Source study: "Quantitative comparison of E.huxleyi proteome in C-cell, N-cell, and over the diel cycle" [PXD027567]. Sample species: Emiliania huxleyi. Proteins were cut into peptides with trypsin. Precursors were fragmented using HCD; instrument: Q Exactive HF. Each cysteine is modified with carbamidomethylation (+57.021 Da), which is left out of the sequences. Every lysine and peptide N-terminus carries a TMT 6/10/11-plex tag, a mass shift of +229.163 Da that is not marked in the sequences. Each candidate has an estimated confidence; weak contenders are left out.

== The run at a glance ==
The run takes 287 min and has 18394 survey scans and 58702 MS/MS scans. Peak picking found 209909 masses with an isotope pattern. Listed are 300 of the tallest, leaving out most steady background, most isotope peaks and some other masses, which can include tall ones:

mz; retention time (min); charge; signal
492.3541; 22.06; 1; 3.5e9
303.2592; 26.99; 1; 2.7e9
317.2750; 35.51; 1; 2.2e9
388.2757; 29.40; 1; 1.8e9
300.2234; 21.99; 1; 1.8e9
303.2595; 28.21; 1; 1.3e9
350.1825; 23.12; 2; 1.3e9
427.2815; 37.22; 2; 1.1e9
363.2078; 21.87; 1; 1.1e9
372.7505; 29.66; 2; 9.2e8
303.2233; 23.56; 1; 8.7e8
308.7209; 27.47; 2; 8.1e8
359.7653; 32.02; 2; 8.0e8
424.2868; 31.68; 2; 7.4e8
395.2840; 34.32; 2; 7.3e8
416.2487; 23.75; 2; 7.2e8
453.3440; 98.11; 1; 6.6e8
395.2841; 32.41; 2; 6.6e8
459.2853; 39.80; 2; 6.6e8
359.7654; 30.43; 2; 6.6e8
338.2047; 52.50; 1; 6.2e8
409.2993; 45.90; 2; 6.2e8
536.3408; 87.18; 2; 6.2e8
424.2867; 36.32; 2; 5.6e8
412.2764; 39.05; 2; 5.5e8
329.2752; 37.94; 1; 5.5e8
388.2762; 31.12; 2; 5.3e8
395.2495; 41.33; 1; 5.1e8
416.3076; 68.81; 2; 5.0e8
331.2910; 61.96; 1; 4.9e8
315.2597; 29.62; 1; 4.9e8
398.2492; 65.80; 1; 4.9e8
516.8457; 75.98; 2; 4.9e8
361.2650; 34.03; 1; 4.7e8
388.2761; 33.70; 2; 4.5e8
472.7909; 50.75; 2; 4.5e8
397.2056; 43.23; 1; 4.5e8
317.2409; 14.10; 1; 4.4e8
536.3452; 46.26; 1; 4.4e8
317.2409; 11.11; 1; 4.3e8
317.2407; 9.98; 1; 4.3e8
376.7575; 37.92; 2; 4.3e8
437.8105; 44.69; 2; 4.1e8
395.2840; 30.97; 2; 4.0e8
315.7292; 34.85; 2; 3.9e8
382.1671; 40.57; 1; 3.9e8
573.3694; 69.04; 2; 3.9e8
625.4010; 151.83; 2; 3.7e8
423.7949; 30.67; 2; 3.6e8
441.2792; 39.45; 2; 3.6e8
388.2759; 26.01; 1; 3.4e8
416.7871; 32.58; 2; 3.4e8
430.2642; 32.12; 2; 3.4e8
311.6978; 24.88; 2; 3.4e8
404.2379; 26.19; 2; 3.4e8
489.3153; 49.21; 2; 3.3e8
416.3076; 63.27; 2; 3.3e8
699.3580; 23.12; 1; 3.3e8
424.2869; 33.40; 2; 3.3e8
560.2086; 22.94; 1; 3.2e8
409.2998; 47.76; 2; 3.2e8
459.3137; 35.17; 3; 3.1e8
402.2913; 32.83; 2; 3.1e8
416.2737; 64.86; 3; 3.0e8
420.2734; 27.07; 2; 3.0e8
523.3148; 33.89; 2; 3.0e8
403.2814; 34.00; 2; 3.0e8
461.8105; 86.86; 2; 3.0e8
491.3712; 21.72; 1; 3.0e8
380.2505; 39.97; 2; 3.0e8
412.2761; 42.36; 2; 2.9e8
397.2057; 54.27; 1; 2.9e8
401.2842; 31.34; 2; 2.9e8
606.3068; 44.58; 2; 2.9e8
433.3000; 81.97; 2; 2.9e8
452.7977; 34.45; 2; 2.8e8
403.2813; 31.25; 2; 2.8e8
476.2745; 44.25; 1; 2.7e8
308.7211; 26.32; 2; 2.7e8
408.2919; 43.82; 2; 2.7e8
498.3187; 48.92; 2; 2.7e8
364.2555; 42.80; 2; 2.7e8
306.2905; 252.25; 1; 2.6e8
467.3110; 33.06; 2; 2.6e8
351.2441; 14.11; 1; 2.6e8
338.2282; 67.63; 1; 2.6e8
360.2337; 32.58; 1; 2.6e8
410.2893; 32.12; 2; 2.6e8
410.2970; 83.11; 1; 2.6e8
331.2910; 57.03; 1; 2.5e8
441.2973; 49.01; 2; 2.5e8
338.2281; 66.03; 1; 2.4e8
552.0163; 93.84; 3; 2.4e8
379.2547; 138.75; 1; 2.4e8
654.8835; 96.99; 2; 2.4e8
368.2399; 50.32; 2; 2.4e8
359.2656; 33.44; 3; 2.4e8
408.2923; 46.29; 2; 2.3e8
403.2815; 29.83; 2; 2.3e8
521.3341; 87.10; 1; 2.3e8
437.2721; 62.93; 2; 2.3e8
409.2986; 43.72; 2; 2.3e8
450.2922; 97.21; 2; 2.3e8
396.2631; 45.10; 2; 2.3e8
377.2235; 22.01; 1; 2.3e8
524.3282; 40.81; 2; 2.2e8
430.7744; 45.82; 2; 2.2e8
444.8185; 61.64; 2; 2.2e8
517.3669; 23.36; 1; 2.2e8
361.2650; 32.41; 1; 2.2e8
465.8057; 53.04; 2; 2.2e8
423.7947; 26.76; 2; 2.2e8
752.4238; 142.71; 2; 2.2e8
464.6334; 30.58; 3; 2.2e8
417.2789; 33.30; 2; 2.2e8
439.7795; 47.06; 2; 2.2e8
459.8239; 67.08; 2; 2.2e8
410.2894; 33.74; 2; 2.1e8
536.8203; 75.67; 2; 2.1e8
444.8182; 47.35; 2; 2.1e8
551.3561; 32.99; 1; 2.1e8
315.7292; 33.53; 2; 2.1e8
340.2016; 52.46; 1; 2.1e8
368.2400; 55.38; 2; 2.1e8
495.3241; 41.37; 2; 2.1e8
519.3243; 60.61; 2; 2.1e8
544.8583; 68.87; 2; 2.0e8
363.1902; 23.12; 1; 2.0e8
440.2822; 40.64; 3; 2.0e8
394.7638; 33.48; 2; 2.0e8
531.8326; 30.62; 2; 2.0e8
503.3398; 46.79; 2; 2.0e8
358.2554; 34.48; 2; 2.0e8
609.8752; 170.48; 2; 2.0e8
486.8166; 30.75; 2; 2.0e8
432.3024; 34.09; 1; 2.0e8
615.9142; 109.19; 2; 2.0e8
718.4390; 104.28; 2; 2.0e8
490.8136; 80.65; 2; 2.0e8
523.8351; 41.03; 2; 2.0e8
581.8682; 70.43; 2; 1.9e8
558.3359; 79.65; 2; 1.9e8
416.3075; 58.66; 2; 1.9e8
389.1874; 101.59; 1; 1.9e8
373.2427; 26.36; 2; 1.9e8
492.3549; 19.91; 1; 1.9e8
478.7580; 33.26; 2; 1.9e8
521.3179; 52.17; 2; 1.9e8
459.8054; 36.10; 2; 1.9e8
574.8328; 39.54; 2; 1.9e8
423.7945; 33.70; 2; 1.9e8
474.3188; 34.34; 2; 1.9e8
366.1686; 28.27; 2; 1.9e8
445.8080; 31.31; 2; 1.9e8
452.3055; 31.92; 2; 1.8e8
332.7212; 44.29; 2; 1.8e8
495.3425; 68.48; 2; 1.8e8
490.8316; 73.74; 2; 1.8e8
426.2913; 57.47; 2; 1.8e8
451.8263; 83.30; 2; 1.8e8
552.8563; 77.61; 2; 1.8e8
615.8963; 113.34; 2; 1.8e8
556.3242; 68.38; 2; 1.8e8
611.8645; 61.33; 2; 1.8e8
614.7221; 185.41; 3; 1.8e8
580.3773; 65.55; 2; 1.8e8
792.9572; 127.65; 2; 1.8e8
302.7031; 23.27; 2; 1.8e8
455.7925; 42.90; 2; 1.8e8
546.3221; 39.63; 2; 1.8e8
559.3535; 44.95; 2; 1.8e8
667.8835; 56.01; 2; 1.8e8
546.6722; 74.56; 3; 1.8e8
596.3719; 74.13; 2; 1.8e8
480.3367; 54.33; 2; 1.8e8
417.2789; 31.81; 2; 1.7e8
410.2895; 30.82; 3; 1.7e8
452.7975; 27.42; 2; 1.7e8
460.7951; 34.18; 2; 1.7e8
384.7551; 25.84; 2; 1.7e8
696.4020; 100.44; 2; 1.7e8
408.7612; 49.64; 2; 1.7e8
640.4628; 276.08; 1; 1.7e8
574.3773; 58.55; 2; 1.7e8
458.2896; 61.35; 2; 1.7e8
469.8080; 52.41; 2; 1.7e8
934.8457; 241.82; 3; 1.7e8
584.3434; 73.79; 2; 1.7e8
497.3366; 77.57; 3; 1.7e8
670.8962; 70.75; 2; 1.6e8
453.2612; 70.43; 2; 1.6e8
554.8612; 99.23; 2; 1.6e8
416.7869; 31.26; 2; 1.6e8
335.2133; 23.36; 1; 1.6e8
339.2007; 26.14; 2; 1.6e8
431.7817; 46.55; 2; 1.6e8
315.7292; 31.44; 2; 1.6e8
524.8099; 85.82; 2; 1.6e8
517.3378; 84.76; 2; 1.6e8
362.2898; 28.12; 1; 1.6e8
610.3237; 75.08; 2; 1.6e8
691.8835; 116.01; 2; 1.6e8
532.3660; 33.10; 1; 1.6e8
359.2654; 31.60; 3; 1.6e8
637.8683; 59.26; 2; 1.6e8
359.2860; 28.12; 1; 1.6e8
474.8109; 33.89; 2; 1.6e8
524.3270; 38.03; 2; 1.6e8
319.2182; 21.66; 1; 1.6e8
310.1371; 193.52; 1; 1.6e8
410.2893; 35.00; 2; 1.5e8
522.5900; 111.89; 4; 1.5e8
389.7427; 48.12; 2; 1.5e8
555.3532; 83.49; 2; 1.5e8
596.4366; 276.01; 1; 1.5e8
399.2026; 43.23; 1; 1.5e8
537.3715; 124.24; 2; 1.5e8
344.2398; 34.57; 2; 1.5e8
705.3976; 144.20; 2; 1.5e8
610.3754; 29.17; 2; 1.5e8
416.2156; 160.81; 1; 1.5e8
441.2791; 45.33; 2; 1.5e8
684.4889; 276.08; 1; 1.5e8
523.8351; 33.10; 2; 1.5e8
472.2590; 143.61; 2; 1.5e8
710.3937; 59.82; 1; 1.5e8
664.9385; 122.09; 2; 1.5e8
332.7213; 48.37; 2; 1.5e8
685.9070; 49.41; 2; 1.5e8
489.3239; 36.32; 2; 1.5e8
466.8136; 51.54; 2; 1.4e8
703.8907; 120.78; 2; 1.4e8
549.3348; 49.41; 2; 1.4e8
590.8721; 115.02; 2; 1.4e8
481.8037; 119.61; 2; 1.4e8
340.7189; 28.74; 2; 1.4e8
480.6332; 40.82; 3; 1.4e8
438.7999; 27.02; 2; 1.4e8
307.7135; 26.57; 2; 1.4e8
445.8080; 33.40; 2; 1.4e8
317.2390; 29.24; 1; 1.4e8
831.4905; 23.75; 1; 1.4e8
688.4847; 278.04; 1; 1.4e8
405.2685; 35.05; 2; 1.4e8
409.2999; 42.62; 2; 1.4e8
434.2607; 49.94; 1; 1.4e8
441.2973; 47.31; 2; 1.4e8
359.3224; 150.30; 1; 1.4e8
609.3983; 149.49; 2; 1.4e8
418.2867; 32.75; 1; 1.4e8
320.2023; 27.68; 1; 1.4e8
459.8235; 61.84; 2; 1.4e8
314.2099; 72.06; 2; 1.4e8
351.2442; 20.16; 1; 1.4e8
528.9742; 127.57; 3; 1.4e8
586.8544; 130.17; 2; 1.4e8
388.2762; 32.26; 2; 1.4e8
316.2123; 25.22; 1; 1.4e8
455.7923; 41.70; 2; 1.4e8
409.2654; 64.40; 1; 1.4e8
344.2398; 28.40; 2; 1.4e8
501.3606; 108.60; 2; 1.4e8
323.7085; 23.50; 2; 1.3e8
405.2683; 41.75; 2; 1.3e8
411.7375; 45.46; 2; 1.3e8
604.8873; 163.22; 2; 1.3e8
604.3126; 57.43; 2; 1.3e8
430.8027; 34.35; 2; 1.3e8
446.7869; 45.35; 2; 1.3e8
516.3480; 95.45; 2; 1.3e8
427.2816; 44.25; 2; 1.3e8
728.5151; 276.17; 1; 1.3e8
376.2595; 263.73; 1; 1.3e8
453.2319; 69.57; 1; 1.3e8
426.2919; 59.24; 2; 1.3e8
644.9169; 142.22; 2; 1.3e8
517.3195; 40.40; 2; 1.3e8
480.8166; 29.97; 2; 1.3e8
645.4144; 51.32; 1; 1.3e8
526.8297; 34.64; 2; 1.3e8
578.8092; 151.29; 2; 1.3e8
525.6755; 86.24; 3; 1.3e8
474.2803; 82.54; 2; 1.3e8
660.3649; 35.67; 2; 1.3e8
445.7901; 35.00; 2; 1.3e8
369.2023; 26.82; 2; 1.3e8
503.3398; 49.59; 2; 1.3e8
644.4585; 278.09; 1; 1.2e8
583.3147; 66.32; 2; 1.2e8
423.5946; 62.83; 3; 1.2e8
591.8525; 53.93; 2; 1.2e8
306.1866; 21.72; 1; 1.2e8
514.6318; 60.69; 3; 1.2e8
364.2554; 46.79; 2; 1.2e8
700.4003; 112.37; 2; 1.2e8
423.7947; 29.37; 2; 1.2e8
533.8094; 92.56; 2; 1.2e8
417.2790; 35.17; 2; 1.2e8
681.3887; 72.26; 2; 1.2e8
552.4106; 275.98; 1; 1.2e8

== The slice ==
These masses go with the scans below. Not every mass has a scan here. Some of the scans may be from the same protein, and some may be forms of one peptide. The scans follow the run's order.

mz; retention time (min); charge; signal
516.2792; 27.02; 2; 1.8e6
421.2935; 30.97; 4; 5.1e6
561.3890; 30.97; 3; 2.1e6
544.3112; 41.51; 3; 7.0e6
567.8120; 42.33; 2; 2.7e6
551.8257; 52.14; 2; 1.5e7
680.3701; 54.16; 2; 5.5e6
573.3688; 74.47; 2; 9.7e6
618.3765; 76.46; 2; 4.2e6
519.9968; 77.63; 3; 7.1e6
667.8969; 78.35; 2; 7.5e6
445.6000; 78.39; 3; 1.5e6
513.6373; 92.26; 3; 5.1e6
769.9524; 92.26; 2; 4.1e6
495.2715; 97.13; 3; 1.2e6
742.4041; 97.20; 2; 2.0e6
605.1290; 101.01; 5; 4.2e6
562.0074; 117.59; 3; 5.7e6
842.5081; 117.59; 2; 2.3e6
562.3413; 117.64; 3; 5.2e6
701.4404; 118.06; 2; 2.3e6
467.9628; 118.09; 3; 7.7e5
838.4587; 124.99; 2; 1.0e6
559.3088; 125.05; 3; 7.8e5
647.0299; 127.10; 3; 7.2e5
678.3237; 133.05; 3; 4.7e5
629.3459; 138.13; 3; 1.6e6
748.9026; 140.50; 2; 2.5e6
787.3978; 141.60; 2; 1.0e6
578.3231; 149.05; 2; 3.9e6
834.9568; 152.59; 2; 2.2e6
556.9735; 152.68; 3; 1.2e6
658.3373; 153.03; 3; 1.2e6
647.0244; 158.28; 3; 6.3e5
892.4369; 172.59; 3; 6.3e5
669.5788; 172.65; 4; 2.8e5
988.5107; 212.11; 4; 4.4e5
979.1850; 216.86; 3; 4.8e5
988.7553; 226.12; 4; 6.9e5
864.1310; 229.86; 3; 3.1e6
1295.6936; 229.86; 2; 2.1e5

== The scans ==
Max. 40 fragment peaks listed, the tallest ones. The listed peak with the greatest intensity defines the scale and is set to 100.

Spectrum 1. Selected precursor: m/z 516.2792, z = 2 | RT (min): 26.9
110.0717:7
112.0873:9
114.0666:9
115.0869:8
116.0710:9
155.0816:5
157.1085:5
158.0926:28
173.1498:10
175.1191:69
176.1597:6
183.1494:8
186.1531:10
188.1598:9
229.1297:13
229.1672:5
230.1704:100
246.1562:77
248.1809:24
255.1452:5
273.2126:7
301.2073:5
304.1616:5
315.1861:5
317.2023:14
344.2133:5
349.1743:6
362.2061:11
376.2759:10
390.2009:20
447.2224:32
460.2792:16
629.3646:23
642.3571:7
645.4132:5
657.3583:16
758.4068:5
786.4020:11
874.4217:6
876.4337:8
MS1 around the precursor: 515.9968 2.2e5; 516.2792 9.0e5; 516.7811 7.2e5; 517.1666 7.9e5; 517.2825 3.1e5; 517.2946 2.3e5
Explained peaks: immonium R-NH3 at 112.0873, int. GP at 155.0816, y1-H2O+ at 157.1085, y1-NH3+ at 158.0926, y1+ at 175.1191, y2-NH3+ at 229.1297, whole tag at 230.1704, y2+ at 246.1562, a1+ at 362.2061, b1+ at 390.2009, b2+ at 447.2224, a4+ at 629.3646, y6+ at 642.3571, b4+ at 657.3583, a5+ at 758.4068, b5+ at 786.4020
First choice: CGPIEAR 99%

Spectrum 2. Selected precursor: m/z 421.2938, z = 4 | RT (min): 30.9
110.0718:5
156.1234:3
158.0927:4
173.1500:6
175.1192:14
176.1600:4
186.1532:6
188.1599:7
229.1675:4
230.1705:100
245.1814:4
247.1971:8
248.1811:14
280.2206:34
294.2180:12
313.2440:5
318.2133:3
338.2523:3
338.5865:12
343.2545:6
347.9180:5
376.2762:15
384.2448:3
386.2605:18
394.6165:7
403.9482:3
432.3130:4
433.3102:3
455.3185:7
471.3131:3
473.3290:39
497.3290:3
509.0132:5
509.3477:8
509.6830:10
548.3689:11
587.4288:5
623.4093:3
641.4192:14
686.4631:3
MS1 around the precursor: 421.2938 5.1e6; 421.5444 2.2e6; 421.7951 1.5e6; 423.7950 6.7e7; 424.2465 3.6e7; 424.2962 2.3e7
Explained peaks: whole tag at 230.1705, b1++ at 294.2180, b3+++ at 347.9180, y1+ at 376.2762, b5+++ at 403.9482, y2-H2O+ at 455.3185, y2+ at 473.3290, y6++ at 548.3689, b1+ at 587.4288, y4-H2O+ at 623.4093, y4+ at 641.4192
First choice: KPKPAPK 95%

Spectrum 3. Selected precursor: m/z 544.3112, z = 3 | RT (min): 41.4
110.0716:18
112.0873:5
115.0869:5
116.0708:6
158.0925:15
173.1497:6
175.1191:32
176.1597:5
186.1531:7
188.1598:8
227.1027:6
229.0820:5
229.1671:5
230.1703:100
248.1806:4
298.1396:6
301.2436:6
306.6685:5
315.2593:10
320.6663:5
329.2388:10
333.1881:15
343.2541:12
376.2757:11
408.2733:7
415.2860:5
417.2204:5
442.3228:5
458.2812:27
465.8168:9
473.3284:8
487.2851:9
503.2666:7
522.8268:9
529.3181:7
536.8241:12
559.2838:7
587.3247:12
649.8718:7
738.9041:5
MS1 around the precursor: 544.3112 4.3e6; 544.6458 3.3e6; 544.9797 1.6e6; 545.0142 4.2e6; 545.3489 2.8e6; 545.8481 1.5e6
Explained peaks: immonium R-NH3 at 112.0873, y1-NH3+ at 158.0925, y1+ at 175.1191, whole tag at 230.1703, int. PEA at 298.1396, a1+ at 315.2593, y3+ at 333.1881, b1+ at 343.2541, b2+ at 458.2812, y7++ at 487.2851, b3+ at 529.3181, b6++ at 536.8241, y5+ at 559.2838, y9++ at 587.3247, b8++ at 649.8718
First choice: LDAEGKPEASR 99%

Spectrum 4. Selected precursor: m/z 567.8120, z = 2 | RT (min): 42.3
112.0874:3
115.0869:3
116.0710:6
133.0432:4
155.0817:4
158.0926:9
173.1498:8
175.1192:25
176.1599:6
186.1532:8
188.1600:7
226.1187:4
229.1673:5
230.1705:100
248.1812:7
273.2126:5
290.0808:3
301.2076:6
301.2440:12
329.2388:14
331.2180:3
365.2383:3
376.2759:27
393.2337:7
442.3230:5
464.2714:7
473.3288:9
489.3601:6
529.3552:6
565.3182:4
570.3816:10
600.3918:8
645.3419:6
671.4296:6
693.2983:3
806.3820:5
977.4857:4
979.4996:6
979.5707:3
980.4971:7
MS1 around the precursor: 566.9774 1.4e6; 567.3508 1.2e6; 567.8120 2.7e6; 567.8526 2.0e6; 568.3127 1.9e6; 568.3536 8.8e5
Explained peaks: immonium R-NH3 at 112.0874, immonium C(cam) at 133.0432, y1-NH3+ at 158.0926, y1+ at 175.1192, whole tag at 230.1705, a1+ at 301.2440, b1+ at 329.2388, b2+ at 442.3230, b3+ at 529.3552, b4+ at 600.3918, b5+ at 671.4296, y6+ at 693.2983, y7+ at 806.3820
First choice: VLSAACER 99%

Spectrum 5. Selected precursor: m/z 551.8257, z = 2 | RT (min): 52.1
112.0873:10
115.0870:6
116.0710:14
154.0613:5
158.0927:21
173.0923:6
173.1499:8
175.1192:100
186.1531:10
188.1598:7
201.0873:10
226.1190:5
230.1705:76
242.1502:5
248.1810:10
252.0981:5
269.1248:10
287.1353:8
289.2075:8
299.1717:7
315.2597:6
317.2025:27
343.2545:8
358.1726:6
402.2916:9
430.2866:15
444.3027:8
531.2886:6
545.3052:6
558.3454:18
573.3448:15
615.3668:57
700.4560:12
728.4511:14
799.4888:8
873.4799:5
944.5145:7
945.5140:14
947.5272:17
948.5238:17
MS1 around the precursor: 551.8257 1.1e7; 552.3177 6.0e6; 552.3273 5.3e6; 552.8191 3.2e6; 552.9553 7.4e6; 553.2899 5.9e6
Explained peaks: immonium R-NH3 at 112.0873, y1-NH3+ at 158.0927, int. AE-CO at 173.0923, y1+ at 175.1192, int. AE at 201.0873, whole tag at 230.1705, int. LQ at 242.1502, y2-NH3+ at 287.1353, a1+ at 289.2075, int. LQG at 299.1717, b1+ at 317.2025, y3-NH3+ at 358.1726, a2+ at 402.2916, b2+ at 430.2866, y5+ at 545.3052, b3+ at 558.3454, b4+ at 615.3668, a5+ at 700.4560, b5+ at 728.4511, b6+ at 799.4888
First choice: SLQGIAER 99%

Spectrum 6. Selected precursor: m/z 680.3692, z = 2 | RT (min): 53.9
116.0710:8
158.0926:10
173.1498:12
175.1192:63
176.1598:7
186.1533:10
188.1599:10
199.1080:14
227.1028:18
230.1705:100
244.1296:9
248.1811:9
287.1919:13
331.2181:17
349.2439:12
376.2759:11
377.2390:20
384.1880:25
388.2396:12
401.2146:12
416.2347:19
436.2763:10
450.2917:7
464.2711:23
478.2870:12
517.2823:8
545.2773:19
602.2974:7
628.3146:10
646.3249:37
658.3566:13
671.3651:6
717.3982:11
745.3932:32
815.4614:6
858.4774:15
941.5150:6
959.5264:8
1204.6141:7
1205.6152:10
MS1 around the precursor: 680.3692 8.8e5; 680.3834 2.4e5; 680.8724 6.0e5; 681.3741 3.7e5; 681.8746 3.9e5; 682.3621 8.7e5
Explained peaks: y1-NH3+ at 158.0926, y1+ at 175.1192, int. TP at 199.1080, int. PE at 227.1028, whole tag at 230.1705, b1+ at 287.1919, y3-NH3+ at 384.1880, a2+ at 388.2396, y3+ at 401.2146, b2+ at 416.2347, a3+ at 517.2823, b3+ at 545.2773, b4-H2O+ at 628.3146, b4+ at 646.3249, precursor-H2O++ at 671.3651, a5+ at 717.3982, b5+ at 745.3932, y7+ at 815.4614, b6+ at 858.4774, b7-H2O+ at 941.5150, b7+ at 959.5264
First choice: GEETVLTPER 99%

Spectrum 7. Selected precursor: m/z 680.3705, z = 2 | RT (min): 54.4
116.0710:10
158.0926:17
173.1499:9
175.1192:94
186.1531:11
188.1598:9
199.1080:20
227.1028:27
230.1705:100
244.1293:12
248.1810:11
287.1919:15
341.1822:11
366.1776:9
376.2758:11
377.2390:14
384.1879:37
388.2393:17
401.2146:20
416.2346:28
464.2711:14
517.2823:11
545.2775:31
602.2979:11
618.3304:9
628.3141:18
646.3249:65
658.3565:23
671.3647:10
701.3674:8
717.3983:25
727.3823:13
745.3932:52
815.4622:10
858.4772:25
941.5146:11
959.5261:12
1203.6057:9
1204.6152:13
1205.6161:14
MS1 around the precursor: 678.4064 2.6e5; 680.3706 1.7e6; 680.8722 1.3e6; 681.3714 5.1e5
Same precursor as scan 6. Recurring here: scan 6's b3+, b4+, b5+, b6+, b7+, y1+, y3+ and y7+.
Explained peaks: y1-NH3+ at 158.0926, y1+ at 175.1192, int. TP at 199.1080, int. PE at 227.1028, whole tag at 230.1705, b1+ at 287.1919, y3-NH3+ at 384.1879, a2+ at 388.2393, y3+ at 401.2146, b2+ at 416.2346, a3+ at 517.2823, b3+ at 545.2775, a4+ at 618.3304, b4-H2O+ at 628.3141, b4+ at 646.3249, precursor-H2O++ at 671.3647, a5+ at 717.3983, b5-H2O+ at 727.3823, b5+ at 745.3932, y7+ at 815.4622, b6+ at 858.4772, b7-H2O+ at 941.5146, b7+ at 959.5261
First choice: GEETVLTPER 99%

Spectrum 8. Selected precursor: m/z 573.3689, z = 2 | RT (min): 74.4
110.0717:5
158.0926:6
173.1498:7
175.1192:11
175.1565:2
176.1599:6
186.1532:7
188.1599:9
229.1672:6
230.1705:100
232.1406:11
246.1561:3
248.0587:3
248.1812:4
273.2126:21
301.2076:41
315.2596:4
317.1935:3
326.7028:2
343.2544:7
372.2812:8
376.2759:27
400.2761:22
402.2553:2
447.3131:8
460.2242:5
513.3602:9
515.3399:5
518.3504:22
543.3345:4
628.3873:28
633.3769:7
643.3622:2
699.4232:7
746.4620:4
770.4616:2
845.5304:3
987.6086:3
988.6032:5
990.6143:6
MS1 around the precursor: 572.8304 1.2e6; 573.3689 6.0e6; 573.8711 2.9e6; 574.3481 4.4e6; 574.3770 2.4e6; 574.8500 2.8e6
Explained peaks: whole tag at 230.1705, a1+ at 273.2126, b1+ at 301.2076, y4++ at 317.1935, a2+ at 372.2812, y1+ at 376.2759, b2+ at 400.2761, y2+ at 447.3131, b3+ at 513.3602, y3+ at 518.3504, b4+ at 628.3873, y4+ at 633.3769, b5+ at 699.4232, y5+ at 746.4620, b6+ at 770.4616, y6+ at 845.5304
First choice: AVLDAAK 99%

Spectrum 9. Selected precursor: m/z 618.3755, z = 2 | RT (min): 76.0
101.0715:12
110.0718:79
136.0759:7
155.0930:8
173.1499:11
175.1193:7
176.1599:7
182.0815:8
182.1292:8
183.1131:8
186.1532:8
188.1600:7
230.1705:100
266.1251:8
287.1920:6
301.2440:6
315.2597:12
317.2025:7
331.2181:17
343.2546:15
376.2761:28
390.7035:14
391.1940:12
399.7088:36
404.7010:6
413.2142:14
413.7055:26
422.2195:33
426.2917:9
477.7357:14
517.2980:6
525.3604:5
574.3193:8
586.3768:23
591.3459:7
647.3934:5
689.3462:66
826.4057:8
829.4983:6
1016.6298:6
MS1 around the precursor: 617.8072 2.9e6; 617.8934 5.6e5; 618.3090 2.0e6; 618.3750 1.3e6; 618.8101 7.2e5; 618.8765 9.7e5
Explained peaks: whole tag at 230.1705, a1+ at 315.2597, b1+ at 343.2546, y1+ at 376.2761, b2-CH4SO+ at 426.2917, b3-CH4SO+ at 525.3604, precursor-CH4SO++ at 586.3768, y4+ at 647.3934, y6-CH4SO+ at 829.4983
First choice: LM(+15.99)VAAEK 45%

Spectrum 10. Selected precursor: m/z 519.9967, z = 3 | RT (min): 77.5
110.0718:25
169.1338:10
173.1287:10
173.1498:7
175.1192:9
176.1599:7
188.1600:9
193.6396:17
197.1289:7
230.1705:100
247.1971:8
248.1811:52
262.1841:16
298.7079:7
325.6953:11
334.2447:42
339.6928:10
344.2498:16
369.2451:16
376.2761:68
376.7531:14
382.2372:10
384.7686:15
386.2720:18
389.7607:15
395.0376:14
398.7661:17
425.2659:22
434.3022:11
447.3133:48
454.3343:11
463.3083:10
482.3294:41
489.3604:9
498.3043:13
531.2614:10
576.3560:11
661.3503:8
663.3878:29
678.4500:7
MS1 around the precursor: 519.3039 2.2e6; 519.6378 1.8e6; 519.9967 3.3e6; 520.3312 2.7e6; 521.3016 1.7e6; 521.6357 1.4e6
Explained peaks: b1++ at 193.6396, whole tag at 230.1705, b3++ at 298.7079, y1+ at 376.2761, b1+ at 386.2720, b5-H2O++ at 389.7607, b5++ at 398.7661, y2+ at 447.3133, b2-NH3+ at 482.3294, y3+ at 576.3560, y4+ at 663.3878, b4-NH3+ at 678.4500
First choice: RIPVTVSEAK 99%

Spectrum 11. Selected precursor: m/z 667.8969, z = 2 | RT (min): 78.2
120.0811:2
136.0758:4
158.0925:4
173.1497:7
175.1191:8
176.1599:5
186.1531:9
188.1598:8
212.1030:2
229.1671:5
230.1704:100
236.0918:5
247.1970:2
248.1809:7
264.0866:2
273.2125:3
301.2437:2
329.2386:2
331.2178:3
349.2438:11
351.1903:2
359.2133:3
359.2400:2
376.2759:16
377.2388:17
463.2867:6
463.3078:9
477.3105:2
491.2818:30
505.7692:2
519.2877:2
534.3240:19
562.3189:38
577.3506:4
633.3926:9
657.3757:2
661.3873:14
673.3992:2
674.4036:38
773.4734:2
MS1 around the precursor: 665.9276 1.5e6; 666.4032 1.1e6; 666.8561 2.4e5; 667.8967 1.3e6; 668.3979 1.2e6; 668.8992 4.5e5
Explained peaks: immonium F at 120.0811, int. PN at 212.1030, whole tag at 230.1704, a1+ at 349.2438, y1+ at 376.2759, b1+ at 377.2388, a2+ at 463.2867, y2+ at 463.3078, b2+ at 491.2818, a3+ at 534.3240, b3+ at 562.3189, y3+ at 577.3506, a4+ at 633.3926, y4-NH3+ at 657.3757, b4+ at 661.3873, y4+ at 674.4036, y5+ at 773.4734
First choice: FNAVPNSK 99%

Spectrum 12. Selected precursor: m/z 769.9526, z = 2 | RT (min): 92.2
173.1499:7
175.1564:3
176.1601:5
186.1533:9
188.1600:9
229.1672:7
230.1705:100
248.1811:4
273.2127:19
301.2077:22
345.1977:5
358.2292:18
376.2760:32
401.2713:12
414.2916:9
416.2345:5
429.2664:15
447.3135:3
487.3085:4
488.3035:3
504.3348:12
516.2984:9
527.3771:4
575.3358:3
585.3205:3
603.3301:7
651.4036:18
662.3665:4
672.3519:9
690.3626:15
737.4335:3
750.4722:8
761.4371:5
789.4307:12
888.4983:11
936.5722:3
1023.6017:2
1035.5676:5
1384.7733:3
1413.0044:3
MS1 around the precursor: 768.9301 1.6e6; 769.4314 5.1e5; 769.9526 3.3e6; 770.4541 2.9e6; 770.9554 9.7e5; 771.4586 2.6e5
Explained peaks: whole tag at 230.1705, a1+ at 273.2127, b1+ at 301.2077, b2+ at 358.2292, y1+ at 376.2760, a3+ at 401.2713, b3+ at 429.2664, y2-NH3+ at 487.3085, a4+ at 488.3035, y2+ at 504.3348, b4+ at 516.2984, a5+ at 575.3358, b5-H2O+ at 585.3205, b5+ at 603.3301, y3+ at 651.4036, a6+ at 662.3665, b6-H2O+ at 672.3519, b6+ at 690.3626, y4+ at 750.4722, precursor-NH3++ at 761.4371, b7+ at 789.4307, b8+ at 888.4983, y6+ at 936.5722, y7+ at 1023.6017, b9+ at 1035.5676
First choice: AGASSSVVFQK 99%

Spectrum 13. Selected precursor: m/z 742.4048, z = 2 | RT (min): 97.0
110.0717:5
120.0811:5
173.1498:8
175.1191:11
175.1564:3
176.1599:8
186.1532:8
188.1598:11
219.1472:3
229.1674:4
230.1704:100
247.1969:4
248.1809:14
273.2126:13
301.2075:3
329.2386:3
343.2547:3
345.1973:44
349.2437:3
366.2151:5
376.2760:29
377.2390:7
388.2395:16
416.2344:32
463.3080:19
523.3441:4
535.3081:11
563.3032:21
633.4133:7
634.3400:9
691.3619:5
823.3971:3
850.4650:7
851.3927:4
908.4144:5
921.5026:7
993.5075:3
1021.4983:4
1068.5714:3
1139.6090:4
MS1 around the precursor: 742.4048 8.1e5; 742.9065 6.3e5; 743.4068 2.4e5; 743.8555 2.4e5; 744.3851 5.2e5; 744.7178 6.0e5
Explained peaks: immonium F at 120.0811, whole tag at 230.1704, b1+ at 345.1973, y1+ at 376.2760, a2+ at 388.2395, b2+ at 416.2344, y2+ at 463.3080, a3+ at 535.3081, b3+ at 563.3032, y4+ at 633.4133, b4+ at 634.3400, b5+ at 691.3619, a6+ at 823.3971, y6+ at 850.4650, b6+ at 851.3927, b7+ at 908.4144, y7+ at 921.5026, a8+ at 993.5075, b8+ at 1021.4983, y8+ at 1068.5714, y9+ at 1139.6090
First choice: DAFAGCGISK 99%

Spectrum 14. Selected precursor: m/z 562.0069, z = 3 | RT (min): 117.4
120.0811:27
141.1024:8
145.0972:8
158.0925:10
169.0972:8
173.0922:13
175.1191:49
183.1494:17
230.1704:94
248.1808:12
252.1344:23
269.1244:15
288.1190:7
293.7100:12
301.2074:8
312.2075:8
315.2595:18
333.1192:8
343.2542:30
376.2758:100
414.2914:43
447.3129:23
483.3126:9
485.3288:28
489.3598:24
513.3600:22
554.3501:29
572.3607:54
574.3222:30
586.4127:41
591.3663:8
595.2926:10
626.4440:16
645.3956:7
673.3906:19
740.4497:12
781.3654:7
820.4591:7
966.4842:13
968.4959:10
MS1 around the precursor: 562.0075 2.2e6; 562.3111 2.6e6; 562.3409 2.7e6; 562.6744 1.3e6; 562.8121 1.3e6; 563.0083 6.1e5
Explained peaks: int. PA-CO at 141.1024, int. AT-CO at 145.0972, int. PA at 169.0972, int. AT at 173.0922, whole tag at 230.1704, int. TAD at 288.1190, y3++ at 293.7100, a1+ at 315.2595, b1+ at 343.2542, y1+ at 376.2758, b2+ at 414.2914, b3+ at 485.3288, y2+ at 489.3598, b4-H2O+ at 554.3501, b4+ at 572.3607, y3+ at 586.4127, b6+ at 740.4497
First choice: LAASPATADAPIK 99%

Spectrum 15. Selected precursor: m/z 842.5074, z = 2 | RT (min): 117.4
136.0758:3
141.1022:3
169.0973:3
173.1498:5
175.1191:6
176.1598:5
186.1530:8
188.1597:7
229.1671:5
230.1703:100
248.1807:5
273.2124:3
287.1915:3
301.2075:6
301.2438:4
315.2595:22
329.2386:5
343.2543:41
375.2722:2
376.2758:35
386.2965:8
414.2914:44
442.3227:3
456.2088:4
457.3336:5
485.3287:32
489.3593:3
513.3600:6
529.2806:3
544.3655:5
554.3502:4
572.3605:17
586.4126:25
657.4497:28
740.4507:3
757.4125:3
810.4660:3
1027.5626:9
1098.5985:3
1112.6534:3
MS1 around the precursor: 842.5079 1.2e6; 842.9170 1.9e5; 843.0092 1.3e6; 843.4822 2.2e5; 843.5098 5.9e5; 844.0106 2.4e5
Same neutral mass as scan 14, at another charge and at about the same time. The peaks in common include scan 14's b1+, b2+, b3+, b4+, b6+, y1+, y2+ and y3+.
Explained peaks: int. PA-CO at 141.1022, int. PA at 169.0973, whole tag at 230.1703, a1+ at 315.2595, b1+ at 343.2543, y1+ at 376.2758, a2+ at 386.2965, b2+ at 414.2914, int. PATAD at 456.2088, a3+ at 457.3336, b3+ at 485.3287, y2+ at 489.3593, a4+ at 544.3655, b4-H2O+ at 554.3502, b4+ at 572.3605, y3+ at 586.4126, y4+ at 657.4497, b6+ at 740.4507, b9+ at 1027.5626, b10+ at 1098.5985, y9+ at 1112.6534
First choice: LAASPATADAPIK 99%

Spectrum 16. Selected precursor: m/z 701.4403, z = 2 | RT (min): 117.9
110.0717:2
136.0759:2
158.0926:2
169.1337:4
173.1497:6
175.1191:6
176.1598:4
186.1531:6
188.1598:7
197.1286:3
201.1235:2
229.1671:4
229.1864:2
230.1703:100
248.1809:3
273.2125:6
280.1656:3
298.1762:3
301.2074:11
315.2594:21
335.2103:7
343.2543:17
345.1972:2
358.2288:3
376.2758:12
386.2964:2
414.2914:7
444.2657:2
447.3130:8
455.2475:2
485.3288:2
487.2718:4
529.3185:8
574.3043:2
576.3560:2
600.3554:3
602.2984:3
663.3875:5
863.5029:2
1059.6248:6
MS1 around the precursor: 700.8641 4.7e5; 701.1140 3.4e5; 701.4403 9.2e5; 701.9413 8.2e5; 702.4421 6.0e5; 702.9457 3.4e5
Against scan 10, this peptide measures about 156.10 Da lighter. Shared peaks include scan 10's y1+, y2+, y3+ and y4+.
Explained peaks: whole tag at 230.1703, int. PVT-H2O at 280.1656, int. PVT at 298.1762, a1+ at 315.2594, b1+ at 343.2543, y1+ at 376.2758, y2+ at 447.3130, y3+ at 576.3560, y4+ at 663.3875, y6+ at 863.5029, y8+ at 1059.6248
First choice: IPVTVSEAK 95%

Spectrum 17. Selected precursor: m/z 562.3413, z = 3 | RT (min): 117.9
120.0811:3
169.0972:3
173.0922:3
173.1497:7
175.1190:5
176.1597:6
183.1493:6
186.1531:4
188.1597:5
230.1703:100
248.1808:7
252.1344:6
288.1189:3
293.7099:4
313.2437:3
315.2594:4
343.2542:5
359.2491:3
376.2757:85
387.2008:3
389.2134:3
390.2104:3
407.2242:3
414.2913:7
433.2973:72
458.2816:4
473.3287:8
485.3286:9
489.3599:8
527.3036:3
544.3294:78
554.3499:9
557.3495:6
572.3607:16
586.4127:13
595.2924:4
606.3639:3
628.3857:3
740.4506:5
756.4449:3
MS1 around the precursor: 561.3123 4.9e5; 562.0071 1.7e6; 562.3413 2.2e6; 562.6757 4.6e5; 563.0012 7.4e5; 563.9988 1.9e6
Explained peaks: whole tag at 230.1703, int. TAD at 288.1189, y3++ at 293.7099, a1+ at 315.2594, b1+ at 343.2542, y1-NH3+ at 359.2491, y1+ at 376.2757, b2+ at 414.2913, b3+ at 485.3286, y2+ at 489.3599, b4-H2O+ at 554.3499, b4+ at 572.3607, y3+ at 586.4127, b6+ at 740.4506
First choice: LAASPATADAPIK selected as M+1 99%

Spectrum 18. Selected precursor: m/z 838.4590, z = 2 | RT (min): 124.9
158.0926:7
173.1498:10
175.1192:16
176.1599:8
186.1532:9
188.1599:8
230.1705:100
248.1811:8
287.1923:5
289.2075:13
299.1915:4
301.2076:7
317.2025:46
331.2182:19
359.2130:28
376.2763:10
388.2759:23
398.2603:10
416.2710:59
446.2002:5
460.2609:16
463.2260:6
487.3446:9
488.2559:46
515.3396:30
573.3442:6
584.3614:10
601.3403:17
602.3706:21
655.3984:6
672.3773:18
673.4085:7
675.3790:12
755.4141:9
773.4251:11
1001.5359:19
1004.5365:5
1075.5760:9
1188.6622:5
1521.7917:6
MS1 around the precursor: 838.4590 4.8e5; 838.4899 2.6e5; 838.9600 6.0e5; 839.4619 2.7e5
Explained peaks: y1-NH3+ at 158.0926, y1+ at 175.1192, whole tag at 230.1705, a1+ at 331.2182, b1+ at 359.2130, y5-NH3+ at 446.2002, a2+ at 460.2609, y5+ at 463.2260, b2+ at 488.2559, a3+ at 573.3442, b3+ at 601.3403, b4+ at 672.3773, y7+ at 675.3790, b5-H2O+ at 755.4141, b5+ at 773.4251, b7+ at 1001.5359, y10+ at 1004.5365, y11+ at 1075.5760, y12+ at 1188.6622
First choice: EEIATVEIVGGSSR 99%

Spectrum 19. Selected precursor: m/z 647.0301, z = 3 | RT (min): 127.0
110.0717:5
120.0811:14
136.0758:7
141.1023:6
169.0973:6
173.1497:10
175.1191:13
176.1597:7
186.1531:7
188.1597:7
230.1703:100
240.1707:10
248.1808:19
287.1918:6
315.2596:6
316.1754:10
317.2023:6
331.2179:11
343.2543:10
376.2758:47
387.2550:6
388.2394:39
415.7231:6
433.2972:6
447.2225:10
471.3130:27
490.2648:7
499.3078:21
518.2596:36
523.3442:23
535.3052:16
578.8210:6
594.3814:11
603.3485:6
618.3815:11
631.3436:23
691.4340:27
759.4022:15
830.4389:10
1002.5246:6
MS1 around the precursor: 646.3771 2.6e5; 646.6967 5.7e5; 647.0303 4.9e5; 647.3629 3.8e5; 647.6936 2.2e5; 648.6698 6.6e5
Explained peaks: immonium F at 120.0811, whole tag at 230.1703, b1+ at 287.1918, y1+ at 376.2758, b2+ at 447.2225, a3+ at 490.2648, b3+ at 518.2596, y2+ at 523.3442, y3+ at 594.3814, a4+ at 603.3485, b4+ at 631.3436, y4+ at 691.4340, b5+ at 759.4022, b6+ at 830.4389
First choice: GCALQAAM(+15.99)LSPAFK 90%

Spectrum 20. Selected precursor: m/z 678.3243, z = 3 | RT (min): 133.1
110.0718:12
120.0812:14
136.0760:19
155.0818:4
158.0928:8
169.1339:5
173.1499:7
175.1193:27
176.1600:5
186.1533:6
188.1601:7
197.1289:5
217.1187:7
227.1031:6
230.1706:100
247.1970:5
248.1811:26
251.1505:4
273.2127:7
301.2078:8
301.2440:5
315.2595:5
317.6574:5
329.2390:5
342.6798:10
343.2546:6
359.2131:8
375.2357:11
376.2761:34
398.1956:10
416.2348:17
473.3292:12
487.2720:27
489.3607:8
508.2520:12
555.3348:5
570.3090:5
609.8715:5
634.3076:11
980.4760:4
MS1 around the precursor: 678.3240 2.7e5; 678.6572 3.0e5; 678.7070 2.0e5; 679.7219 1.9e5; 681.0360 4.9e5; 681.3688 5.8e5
Explained peaks: immonium Y at 136.0760, y1-NH3+ at 158.0928, y1+ at 175.1193, whole tag at 230.1706, a1+ at 273.2127, b1+ at 301.2078, b2+ at 416.2348, b3+ at 487.2720, y4-CH4SO+ at 508.2520, b4-CH4SO+ at 570.3090, b4+ at 634.3076, y8-CH4SO+ at 980.4760
First choice: ADAM(+15.99)NQLEETIYSM(+15.99)R 90%

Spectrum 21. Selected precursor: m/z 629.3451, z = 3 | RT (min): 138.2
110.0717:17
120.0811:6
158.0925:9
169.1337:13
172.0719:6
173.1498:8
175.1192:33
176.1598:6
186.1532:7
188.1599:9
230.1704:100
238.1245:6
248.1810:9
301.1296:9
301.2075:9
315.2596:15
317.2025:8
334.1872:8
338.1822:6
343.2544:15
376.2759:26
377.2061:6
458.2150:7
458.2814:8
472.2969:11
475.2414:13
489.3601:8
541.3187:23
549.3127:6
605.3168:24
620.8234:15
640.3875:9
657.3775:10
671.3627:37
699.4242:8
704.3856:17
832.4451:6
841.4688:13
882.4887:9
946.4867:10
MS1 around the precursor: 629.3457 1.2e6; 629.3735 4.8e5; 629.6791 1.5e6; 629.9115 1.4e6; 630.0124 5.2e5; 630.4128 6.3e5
Explained peaks: immonium H at 110.0717, y1-NH3+ at 158.0925, y1+ at 175.1192, whole tag at 230.1704, y3++ at 238.1245, int. PVH at 334.1872, y2+ at 338.1822, b1+ at 377.2061, y3-NH3+ at 458.2150, y3+ at 475.2414, b3-CH4SO+ at 541.3187, b3+ at 605.3168, b4-CH4SO+ at 640.3875, y5+ at 671.3627, b4+ at 704.3856, b6+ at 832.4451, y7+ at 841.4688, b7-CH4SO+ at 882.4887, b7+ at 946.4867
First choice: M(+15.99)IDVAGNVGIPVHYR 99%

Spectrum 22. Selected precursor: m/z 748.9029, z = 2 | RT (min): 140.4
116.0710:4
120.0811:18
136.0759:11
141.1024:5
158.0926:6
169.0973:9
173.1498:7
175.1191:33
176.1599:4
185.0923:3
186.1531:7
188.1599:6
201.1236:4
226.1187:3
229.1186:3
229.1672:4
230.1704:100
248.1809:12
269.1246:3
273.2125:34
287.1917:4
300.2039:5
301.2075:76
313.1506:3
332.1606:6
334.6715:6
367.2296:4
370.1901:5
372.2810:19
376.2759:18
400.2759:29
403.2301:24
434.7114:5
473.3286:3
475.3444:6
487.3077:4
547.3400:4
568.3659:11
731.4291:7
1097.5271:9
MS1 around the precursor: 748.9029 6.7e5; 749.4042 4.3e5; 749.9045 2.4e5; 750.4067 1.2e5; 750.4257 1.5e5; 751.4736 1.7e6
Explained peaks: immonium F at 120.0811, immonium Y at 136.0759, int. PA-CO at 141.1024, y1-NH3+ at 158.0926, int. PA at 169.0973, y1+ at 175.1191, int. VE-CO at 201.1236, int. VE at 229.1186, whole tag at 230.1704, a1+ at 273.2125, b1+ at 301.2075, int. PAY at 332.1606, a2+ at 372.2810, b2+ at 400.2759, y3+ at 403.2301, b4+ at 568.3659, b5+ at 731.4291, y9+ at 1097.5271
First choice: AVPAYFTDVER 99%

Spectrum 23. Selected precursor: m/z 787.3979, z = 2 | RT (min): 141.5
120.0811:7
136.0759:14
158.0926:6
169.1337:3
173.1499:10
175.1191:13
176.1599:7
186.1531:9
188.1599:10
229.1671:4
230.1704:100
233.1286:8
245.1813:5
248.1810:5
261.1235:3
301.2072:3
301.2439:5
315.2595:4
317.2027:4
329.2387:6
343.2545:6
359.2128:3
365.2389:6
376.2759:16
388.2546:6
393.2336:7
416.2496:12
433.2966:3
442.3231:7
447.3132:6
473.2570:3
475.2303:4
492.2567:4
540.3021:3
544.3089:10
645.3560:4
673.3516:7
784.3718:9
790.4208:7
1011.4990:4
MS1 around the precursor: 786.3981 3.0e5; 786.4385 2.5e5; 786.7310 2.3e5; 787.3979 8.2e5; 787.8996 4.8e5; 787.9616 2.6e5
Explained peaks: immonium F at 120.0811, immonium Y at 136.0759, y1-NH3+ at 158.0926, y1+ at 175.1191, whole tag at 230.1704, a1+ at 365.2389, b1+ at 393.2336, y4-NH3+ at 475.2303, y4+ at 492.2567, b2+ at 540.3021, b4+ at 784.3718, y7+ at 790.4208, b6+ at 1011.4990
First choice: YFEDLNAPYGR 99%

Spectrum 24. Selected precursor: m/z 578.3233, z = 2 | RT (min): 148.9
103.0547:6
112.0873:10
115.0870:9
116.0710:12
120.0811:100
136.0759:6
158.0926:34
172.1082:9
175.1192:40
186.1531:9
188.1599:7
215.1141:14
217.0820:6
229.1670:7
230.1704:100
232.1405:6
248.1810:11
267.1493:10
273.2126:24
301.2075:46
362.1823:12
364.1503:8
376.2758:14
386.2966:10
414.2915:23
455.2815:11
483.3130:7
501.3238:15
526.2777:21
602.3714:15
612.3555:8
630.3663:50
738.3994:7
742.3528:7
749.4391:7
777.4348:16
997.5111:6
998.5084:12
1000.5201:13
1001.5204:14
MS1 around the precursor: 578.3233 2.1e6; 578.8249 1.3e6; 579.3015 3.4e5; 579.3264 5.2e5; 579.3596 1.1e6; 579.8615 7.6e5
Explained peaks: immonium R-NH3 at 112.0873, immonium F at 120.0811, y1-NH3+ at 158.0926, y1+ at 175.1192, y2-NH3+ at 215.1141, int. SE at 217.0820, whole tag at 230.1704, y2+ at 232.1405, a1+ at 273.2126, b1+ at 301.2075, y3-NH3+ at 362.1823, int. SEF at 364.1503, a2+ at 386.2966, b2+ at 414.2915, b3-H2O+ at 483.3130, b3+ at 501.3238, y4+ at 526.2777, a4+ at 602.3714, b4-H2O+ at 612.3555, b4+ at 630.3663, y6+ at 742.3528, a5+ at 749.4391, b5+ at 777.4348
First choice: AISEFFGR 99%

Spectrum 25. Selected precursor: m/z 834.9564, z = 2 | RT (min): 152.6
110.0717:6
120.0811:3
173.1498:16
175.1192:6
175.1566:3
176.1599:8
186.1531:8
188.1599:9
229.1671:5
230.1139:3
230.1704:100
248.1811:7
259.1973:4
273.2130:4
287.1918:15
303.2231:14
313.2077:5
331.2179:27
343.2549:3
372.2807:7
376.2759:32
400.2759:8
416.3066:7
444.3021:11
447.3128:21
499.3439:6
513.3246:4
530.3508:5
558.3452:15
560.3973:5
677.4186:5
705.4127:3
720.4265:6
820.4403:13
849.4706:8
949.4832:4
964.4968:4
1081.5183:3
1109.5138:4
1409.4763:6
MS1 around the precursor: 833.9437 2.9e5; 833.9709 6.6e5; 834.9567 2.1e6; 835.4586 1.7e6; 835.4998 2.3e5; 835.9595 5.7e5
Explained peaks: immonium F at 120.0811, whole tag at 230.1704, a1+ at 303.2231, b1+ at 331.2179, y1+ at 376.2759, a2+ at 416.3066, b2+ at 444.3021, y2+ at 447.3128, a3+ at 530.3508, b3+ at 558.3452, y3+ at 560.3973, a4+ at 677.4186, b4+ at 705.4127, y4+ at 720.4265, b5+ at 820.4403, y5+ at 849.4706, b6+ at 949.4832, y6+ at 964.4968, a7+ at 1081.5183, b7+ at 1109.5138
First choice: TLNFDECIAK 99%

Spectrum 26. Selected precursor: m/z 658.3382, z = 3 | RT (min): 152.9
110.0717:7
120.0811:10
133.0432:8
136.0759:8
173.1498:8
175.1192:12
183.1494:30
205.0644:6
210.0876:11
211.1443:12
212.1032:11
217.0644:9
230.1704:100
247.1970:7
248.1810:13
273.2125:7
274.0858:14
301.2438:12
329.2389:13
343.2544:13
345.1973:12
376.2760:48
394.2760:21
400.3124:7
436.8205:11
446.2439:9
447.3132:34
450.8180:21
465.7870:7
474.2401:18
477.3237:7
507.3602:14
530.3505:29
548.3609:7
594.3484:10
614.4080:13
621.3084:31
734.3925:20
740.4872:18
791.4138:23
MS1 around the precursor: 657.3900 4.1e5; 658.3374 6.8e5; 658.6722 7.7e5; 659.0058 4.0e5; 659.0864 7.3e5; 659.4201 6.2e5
Explained peaks: immonium F at 120.0811, immonium C(cam) at 133.0432, whole tag at 230.1704, b1+ at 345.1973, y1+ at 376.2760, a2+ at 446.2439, y2+ at 447.3132, b2+ at 474.2401, y3-CH4SO+ at 530.3505, y3+ at 594.3484, b3+ at 621.3084, b4+ at 734.3925, y5-CH4SO+ at 740.4872, b5+ at 791.4138
First choice: DEFLGM(+15.99)CAPLM(+15.99)AK 99%

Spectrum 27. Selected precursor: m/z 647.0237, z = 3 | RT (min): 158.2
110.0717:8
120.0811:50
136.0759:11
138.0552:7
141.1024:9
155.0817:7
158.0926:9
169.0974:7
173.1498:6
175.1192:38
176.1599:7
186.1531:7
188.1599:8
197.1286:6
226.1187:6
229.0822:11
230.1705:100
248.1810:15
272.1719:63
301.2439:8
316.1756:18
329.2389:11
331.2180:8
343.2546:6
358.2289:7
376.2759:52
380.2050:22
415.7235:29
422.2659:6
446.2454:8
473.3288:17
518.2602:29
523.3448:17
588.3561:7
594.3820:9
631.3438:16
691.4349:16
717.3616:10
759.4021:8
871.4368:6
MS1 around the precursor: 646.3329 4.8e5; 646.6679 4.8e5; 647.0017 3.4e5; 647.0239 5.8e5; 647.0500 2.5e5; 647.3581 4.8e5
Same precursor as scan 19, but 31 min later. Shared peaks include scan 19's b3+, b4+, b5+, y1+, y2+, y3+ and y4+.
Explained peaks: immonium F at 120.0811, whole tag at 230.1705, y1+ at 376.2759, b3+ at 518.2602, y2+ at 523.3448, y3+ at 594.3820, b4+ at 631.3438, y4+ at 691.4349, b5+ at 759.4021
First choice: GCALQAAM(+15.99)LSPAFK 99%

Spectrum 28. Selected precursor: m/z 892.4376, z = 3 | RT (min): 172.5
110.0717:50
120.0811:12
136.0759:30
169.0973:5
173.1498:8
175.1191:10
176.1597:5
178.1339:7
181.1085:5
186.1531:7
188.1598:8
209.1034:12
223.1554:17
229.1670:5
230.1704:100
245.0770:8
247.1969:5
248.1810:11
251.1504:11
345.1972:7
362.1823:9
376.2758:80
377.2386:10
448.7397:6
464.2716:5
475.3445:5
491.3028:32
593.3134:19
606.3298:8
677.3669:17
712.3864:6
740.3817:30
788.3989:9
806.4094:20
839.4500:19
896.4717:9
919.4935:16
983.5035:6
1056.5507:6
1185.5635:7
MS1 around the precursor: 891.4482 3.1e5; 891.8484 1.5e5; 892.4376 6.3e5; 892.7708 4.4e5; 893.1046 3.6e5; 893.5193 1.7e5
Explained peaks: immonium H at 110.0717, immonium F at 120.0811, immonium Y at 136.0759, int. AH-CO at 181.1085, int. AH at 209.1034, int. HI-CO at 223.1554, whole tag at 230.1704, int. DE at 245.0770, int. HI at 251.1504, y1+ at 376.2758, b1+ at 377.2386, b2+ at 464.2716, y2+ at 491.3028, b3+ at 593.3134, y3+ at 606.3298, y4+ at 677.3669, a4+ at 712.3864, b4+ at 740.3817, y5-H2O+ at 788.3989, y5+ at 806.4094, b5+ at 839.4500, b6+ at 896.4717, y6+ at 919.4935, b7+ at 983.5035, y7+ at 1056.5507, b9+ at 1185.5635
First choice: FSEFVGSSDEAYAHIEADDK 99%

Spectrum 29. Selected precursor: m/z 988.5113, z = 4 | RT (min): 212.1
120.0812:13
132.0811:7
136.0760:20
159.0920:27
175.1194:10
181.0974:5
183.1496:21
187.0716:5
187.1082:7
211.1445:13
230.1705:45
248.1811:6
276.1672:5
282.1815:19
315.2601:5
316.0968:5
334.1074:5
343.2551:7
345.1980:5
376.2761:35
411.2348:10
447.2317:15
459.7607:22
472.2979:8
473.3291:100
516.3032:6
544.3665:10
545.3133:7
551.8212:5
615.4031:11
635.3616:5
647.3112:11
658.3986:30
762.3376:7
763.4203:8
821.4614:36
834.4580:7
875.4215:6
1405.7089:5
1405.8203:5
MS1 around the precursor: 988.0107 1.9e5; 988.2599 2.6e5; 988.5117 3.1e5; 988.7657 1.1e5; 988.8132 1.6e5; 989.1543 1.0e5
Explained peaks: immonium Y at 136.0760, immonium W at 159.0920, int. PI-CO at 183.1496, int. DA at 187.0716, int. PI at 211.1445, whole tag at 230.1705, int. PIA at 282.1815, int. DAM(+15.99) at 334.1074, b1+ at 345.1980, y1+ at 376.2761, y2+ at 473.3291, y3+ at 544.3665, b3+ at 545.3133, y4+ at 615.4031, b4+ at 658.3986, b5+ at 821.4614
First choice: DVTLYPIALSWSPTAAGAQTDAM(+15.99)EVEGEADAAPK selected as M+1 55%

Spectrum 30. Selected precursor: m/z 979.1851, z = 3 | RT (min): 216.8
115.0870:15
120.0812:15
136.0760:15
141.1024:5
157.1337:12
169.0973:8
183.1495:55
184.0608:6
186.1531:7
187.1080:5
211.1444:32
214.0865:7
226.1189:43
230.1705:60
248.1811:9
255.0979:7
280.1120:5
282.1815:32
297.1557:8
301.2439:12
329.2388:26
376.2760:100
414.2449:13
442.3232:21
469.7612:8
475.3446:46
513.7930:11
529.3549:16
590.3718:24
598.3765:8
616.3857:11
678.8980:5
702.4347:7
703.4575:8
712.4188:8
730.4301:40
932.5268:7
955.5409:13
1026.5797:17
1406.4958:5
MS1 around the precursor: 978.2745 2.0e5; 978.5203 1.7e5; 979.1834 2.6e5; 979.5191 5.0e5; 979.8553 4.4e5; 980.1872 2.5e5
Explained peaks: immonium F at 120.0812, int. AP-CO at 141.1024, int. AP at 169.0973, int. PI-CO at 183.1495, int. PI at 211.1444, int. PQ at 226.1189, whole tag at 230.1705, int. API at 282.1815, int. PQA at 297.1557, a1+ at 301.2439, b1+ at 329.2388, y1+ at 376.2760, b2+ at 442.3232, y2+ at 475.3446, b3+ at 529.3549, y3+ at 590.3718, b4-H2O+ at 598.3765, b4+ at 616.3857, a5+ at 702.4347, y4+ at 703.4575, b5-H2O+ at 712.4188, b5+ at 730.4301, y6+ at 932.5268, b7+ at 955.5409, b8+ at 1026.5797
First choice: VLSSNPQAPIAIECFM(+15.99)NDIDVK 99%

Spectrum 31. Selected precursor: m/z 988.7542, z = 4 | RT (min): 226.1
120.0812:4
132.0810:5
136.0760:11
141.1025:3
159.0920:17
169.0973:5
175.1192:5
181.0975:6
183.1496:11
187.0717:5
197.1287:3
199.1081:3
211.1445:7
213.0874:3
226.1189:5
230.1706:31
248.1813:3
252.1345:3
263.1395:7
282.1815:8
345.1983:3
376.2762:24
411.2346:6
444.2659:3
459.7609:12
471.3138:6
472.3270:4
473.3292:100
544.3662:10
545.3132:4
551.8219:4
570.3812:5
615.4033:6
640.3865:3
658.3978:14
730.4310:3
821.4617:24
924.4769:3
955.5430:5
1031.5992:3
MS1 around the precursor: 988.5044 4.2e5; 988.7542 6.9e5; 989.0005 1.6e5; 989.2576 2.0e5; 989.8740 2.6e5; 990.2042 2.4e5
Explained peaks: immonium Y at 136.0760, int. AP-CO at 141.1025, immonium W at 159.0920, int. AP at 169.0973, int. PT-H2O at 181.0975, int. PI-CO at 183.1496, int. DA at 187.0717, int. PT at 199.1081, int. PI at 211.1445, whole tag at 230.1706, int. PIA at 282.1815, b1+ at 345.1983, y1+ at 376.2762, b2+ at 444.2659, y2+ at 473.3292, y3+ at 544.3662, b3+ at 545.3132, y4+ at 615.4033, b4-H2O+ at 640.3865, b4+ at 658.3978, y5+ at 730.4310, b5+ at 821.4617, b7+ at 1031.5992
First choice: DVTLYPIALSWSPTAAGAQTDAM(+15.99)EVEGEADAAPK selected as M+2 80%; else DVTLYPIALSW(+15.99)SPTAAGAQTDAMEVEGEADAAPK selected as M+2 5%
These differ only in where the modification sits.

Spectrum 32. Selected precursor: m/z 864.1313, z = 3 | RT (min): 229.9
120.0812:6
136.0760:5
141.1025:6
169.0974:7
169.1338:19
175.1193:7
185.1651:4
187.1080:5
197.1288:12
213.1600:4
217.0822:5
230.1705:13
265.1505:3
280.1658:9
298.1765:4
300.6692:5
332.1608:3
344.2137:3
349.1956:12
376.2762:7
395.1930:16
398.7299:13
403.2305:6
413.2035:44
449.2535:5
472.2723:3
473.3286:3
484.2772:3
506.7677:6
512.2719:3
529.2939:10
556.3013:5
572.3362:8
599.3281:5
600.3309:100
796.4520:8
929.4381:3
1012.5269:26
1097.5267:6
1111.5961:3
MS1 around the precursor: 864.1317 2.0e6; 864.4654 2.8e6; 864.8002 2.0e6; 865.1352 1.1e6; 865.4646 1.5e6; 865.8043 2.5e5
Compared with scan 22, the neutral mass is about 1093.58 Da heavier. Recurring here: that scan's y1+, y3+ and y9+.
Explained peaks: immonium F at 120.0812, immonium Y at 136.0760, int. AP-CO at 141.1025, int. AP at 169.0974, int. PV-CO at 169.1338, y1+ at 175.1193, int. VL-CO at 185.1651, int. PV at 197.1288, int. VL at 213.1600, int. TD at 217.0822, whole tag at 230.1705, int. PVT-H2O at 280.1658, int. PVT at 298.1765, int. PAY at 332.1608, b1+ at 344.2137, y3+ at 403.2305, int. PVTD at 413.2035, b2+ at 472.2723, b3-NH3+ at 512.2719, b3+ at 529.2939, a4+ at 572.3362, b4+ at 600.3309, b6+ at 796.4520, y7+ at 929.4381, b8+ at 1012.5269, y9+ at 1097.5267, b9+ at 1111.5961
First choice: NQGAPVTDVVLAVPAYFTDVER 99%

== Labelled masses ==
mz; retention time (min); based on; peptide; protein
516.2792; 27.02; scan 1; CGPIEAR; Heat shock protein 70 (R1D461)
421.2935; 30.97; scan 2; KPKPAPK; Heat shock protein 70 (R1D461)
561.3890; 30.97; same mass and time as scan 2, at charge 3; KPKPAPK; Heat shock protein 70 (R1D461)
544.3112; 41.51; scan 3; LDAEGKPEASR; Heat shock protein 70 (R1D461)
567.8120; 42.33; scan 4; VLSAACER; Heat shock protein 70 (R1D461)
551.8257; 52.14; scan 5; SLQGIAER; Heat shock protein 70 (R1D461)
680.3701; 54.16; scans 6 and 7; GEETVLTPER; Heat shock protein 70 (R1D461)
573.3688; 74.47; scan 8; AVLDAAK; Heat shock protein 70 (R1D461)
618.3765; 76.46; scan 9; LM(+15.99)VAAEK (only a guess); Heat shock protein 70 (R1D461), if the peptide is right
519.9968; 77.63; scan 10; RIPVTVSEAK; Heat shock protein 70 (R1D461)
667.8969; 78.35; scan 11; FNAVPNSK; Heat shock protein 70 (R1D461)
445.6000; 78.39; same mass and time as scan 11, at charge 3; FNAVPNSK; Heat shock protein 70 (R1D461)
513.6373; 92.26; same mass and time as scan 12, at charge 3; AGASSSVVFQK; Heat shock protein 70 (R1D461)
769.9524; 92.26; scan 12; AGASSSVVFQK; Heat shock protein 70 (R1D461)
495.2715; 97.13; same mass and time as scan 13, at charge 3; DAFAGCGISK; Heat shock protein 70 (R1D461)
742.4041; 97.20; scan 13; DAFAGCGISK; Heat shock protein 70 (R1D461)
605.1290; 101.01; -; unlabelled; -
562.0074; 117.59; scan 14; LAASPATADAPIK; Heat shock protein 70 (R1D461)
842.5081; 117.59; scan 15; LAASPATADAPIK; Heat shock protein 70 (R1D461)
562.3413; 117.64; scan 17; LAASPATADAPIK selected as M+1; Heat shock protein 70 (R1D461)
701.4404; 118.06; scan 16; IPVTVSEAK; Heat shock protein 70 (R1D461)
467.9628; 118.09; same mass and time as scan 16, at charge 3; IPVTVSEAK; Heat shock protein 70 (R1D461)
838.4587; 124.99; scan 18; EEIATVEIVGGSSR; Heat shock protein 70 (R1D461)
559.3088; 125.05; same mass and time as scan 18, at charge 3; EEIATVEIVGGSSR; Heat shock protein 70 (R1D461)
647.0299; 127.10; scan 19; GCALQAAM(+15.99)LSPAFK; Heat shock protein 70 (R1D461)
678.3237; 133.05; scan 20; ADAM(+15.99)NQLEETIYSM(+15.99)R; Heat shock protein 70 (R1D461)
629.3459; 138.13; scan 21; M(+15.99)IDVAGNVGIPVHYR; Heat shock protein 70 (R1D461)
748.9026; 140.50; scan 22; AVPAYFTDVER; Heat shock protein 70 (R1D461)
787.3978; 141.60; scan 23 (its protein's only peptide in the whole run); YFEDLNAPYGR; NADH dehydrogenase [ubiquinone] 1 alpha subcomplex subunit 12 (A0A7S3RUN3) (rests on one peptide)
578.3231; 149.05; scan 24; AISEFFGR; Heat shock protein 70 (R1D461)
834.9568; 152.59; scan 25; TLNFDECIAK; Heat shock protein 70 (R1D461)
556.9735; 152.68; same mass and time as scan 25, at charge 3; TLNFDECIAK; Heat shock protein 70 (R1D461)
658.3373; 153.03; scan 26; DEFLGM(+15.99)CAPLM(+15.99)AK; Heat shock protein 70 (R1D461)
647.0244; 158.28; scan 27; GCALQAAM(+15.99)LSPAFK; Heat shock protein 70 (R1D461)
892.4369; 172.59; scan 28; FSEFVGSSDEAYAHIEADDK; Heat shock protein 70 (R1D461)
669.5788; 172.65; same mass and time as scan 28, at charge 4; FSEFVGSSDEAYAHIEADDK; Heat shock protein 70 (R1D461)
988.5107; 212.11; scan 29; DVTLYPIALSWSPTAAGAQTDAM(+15.99)EVEGEADAAPK selected as M+1 (uncertain); Heat shock protein 70 (R1D461), if the peptide is right
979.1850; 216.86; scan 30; VLSSNPQAPIAIECFM(+15.99)NDIDVK; Heat shock protein 70 (R1D461)
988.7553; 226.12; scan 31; DVTLYPIALSWSPTAAGAQTDAM(+15.99)EVEGEADAAPK selected as M+2 (site uncertain); Heat shock protein 70 (R1D461)
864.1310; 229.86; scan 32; NQGAPVTDVVLAVPAYFTDVER; Heat shock protein 70 (R1D461)
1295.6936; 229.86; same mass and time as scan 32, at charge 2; NQGAPVTDVVLAVPAYFTDVER; Heat shock protein 70 (R1D461)

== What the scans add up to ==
- Scans 1, 2, 3, 4, 5, 6, 7, 8, 10, 11, 12, 13, 14, 15, 16, 17, 18, 19, 20, 21, 22, 24, 25, 26, 27, 28, 30, 31 and 32: 25 peptides of Heat shock protein 70 (EMIHUDRAFT_449789, R1D461). These scans cover residues 93-117, 125-154, 156-162, 221-228, 275-296, 302-314, 321-344, 351-358, 363-386, 394-446, 488-498, 583-592, 622-636, 689-695, 716-735, 756-768 and 789-795 of its 838 residues. Scans 9 and 29 may belong here too.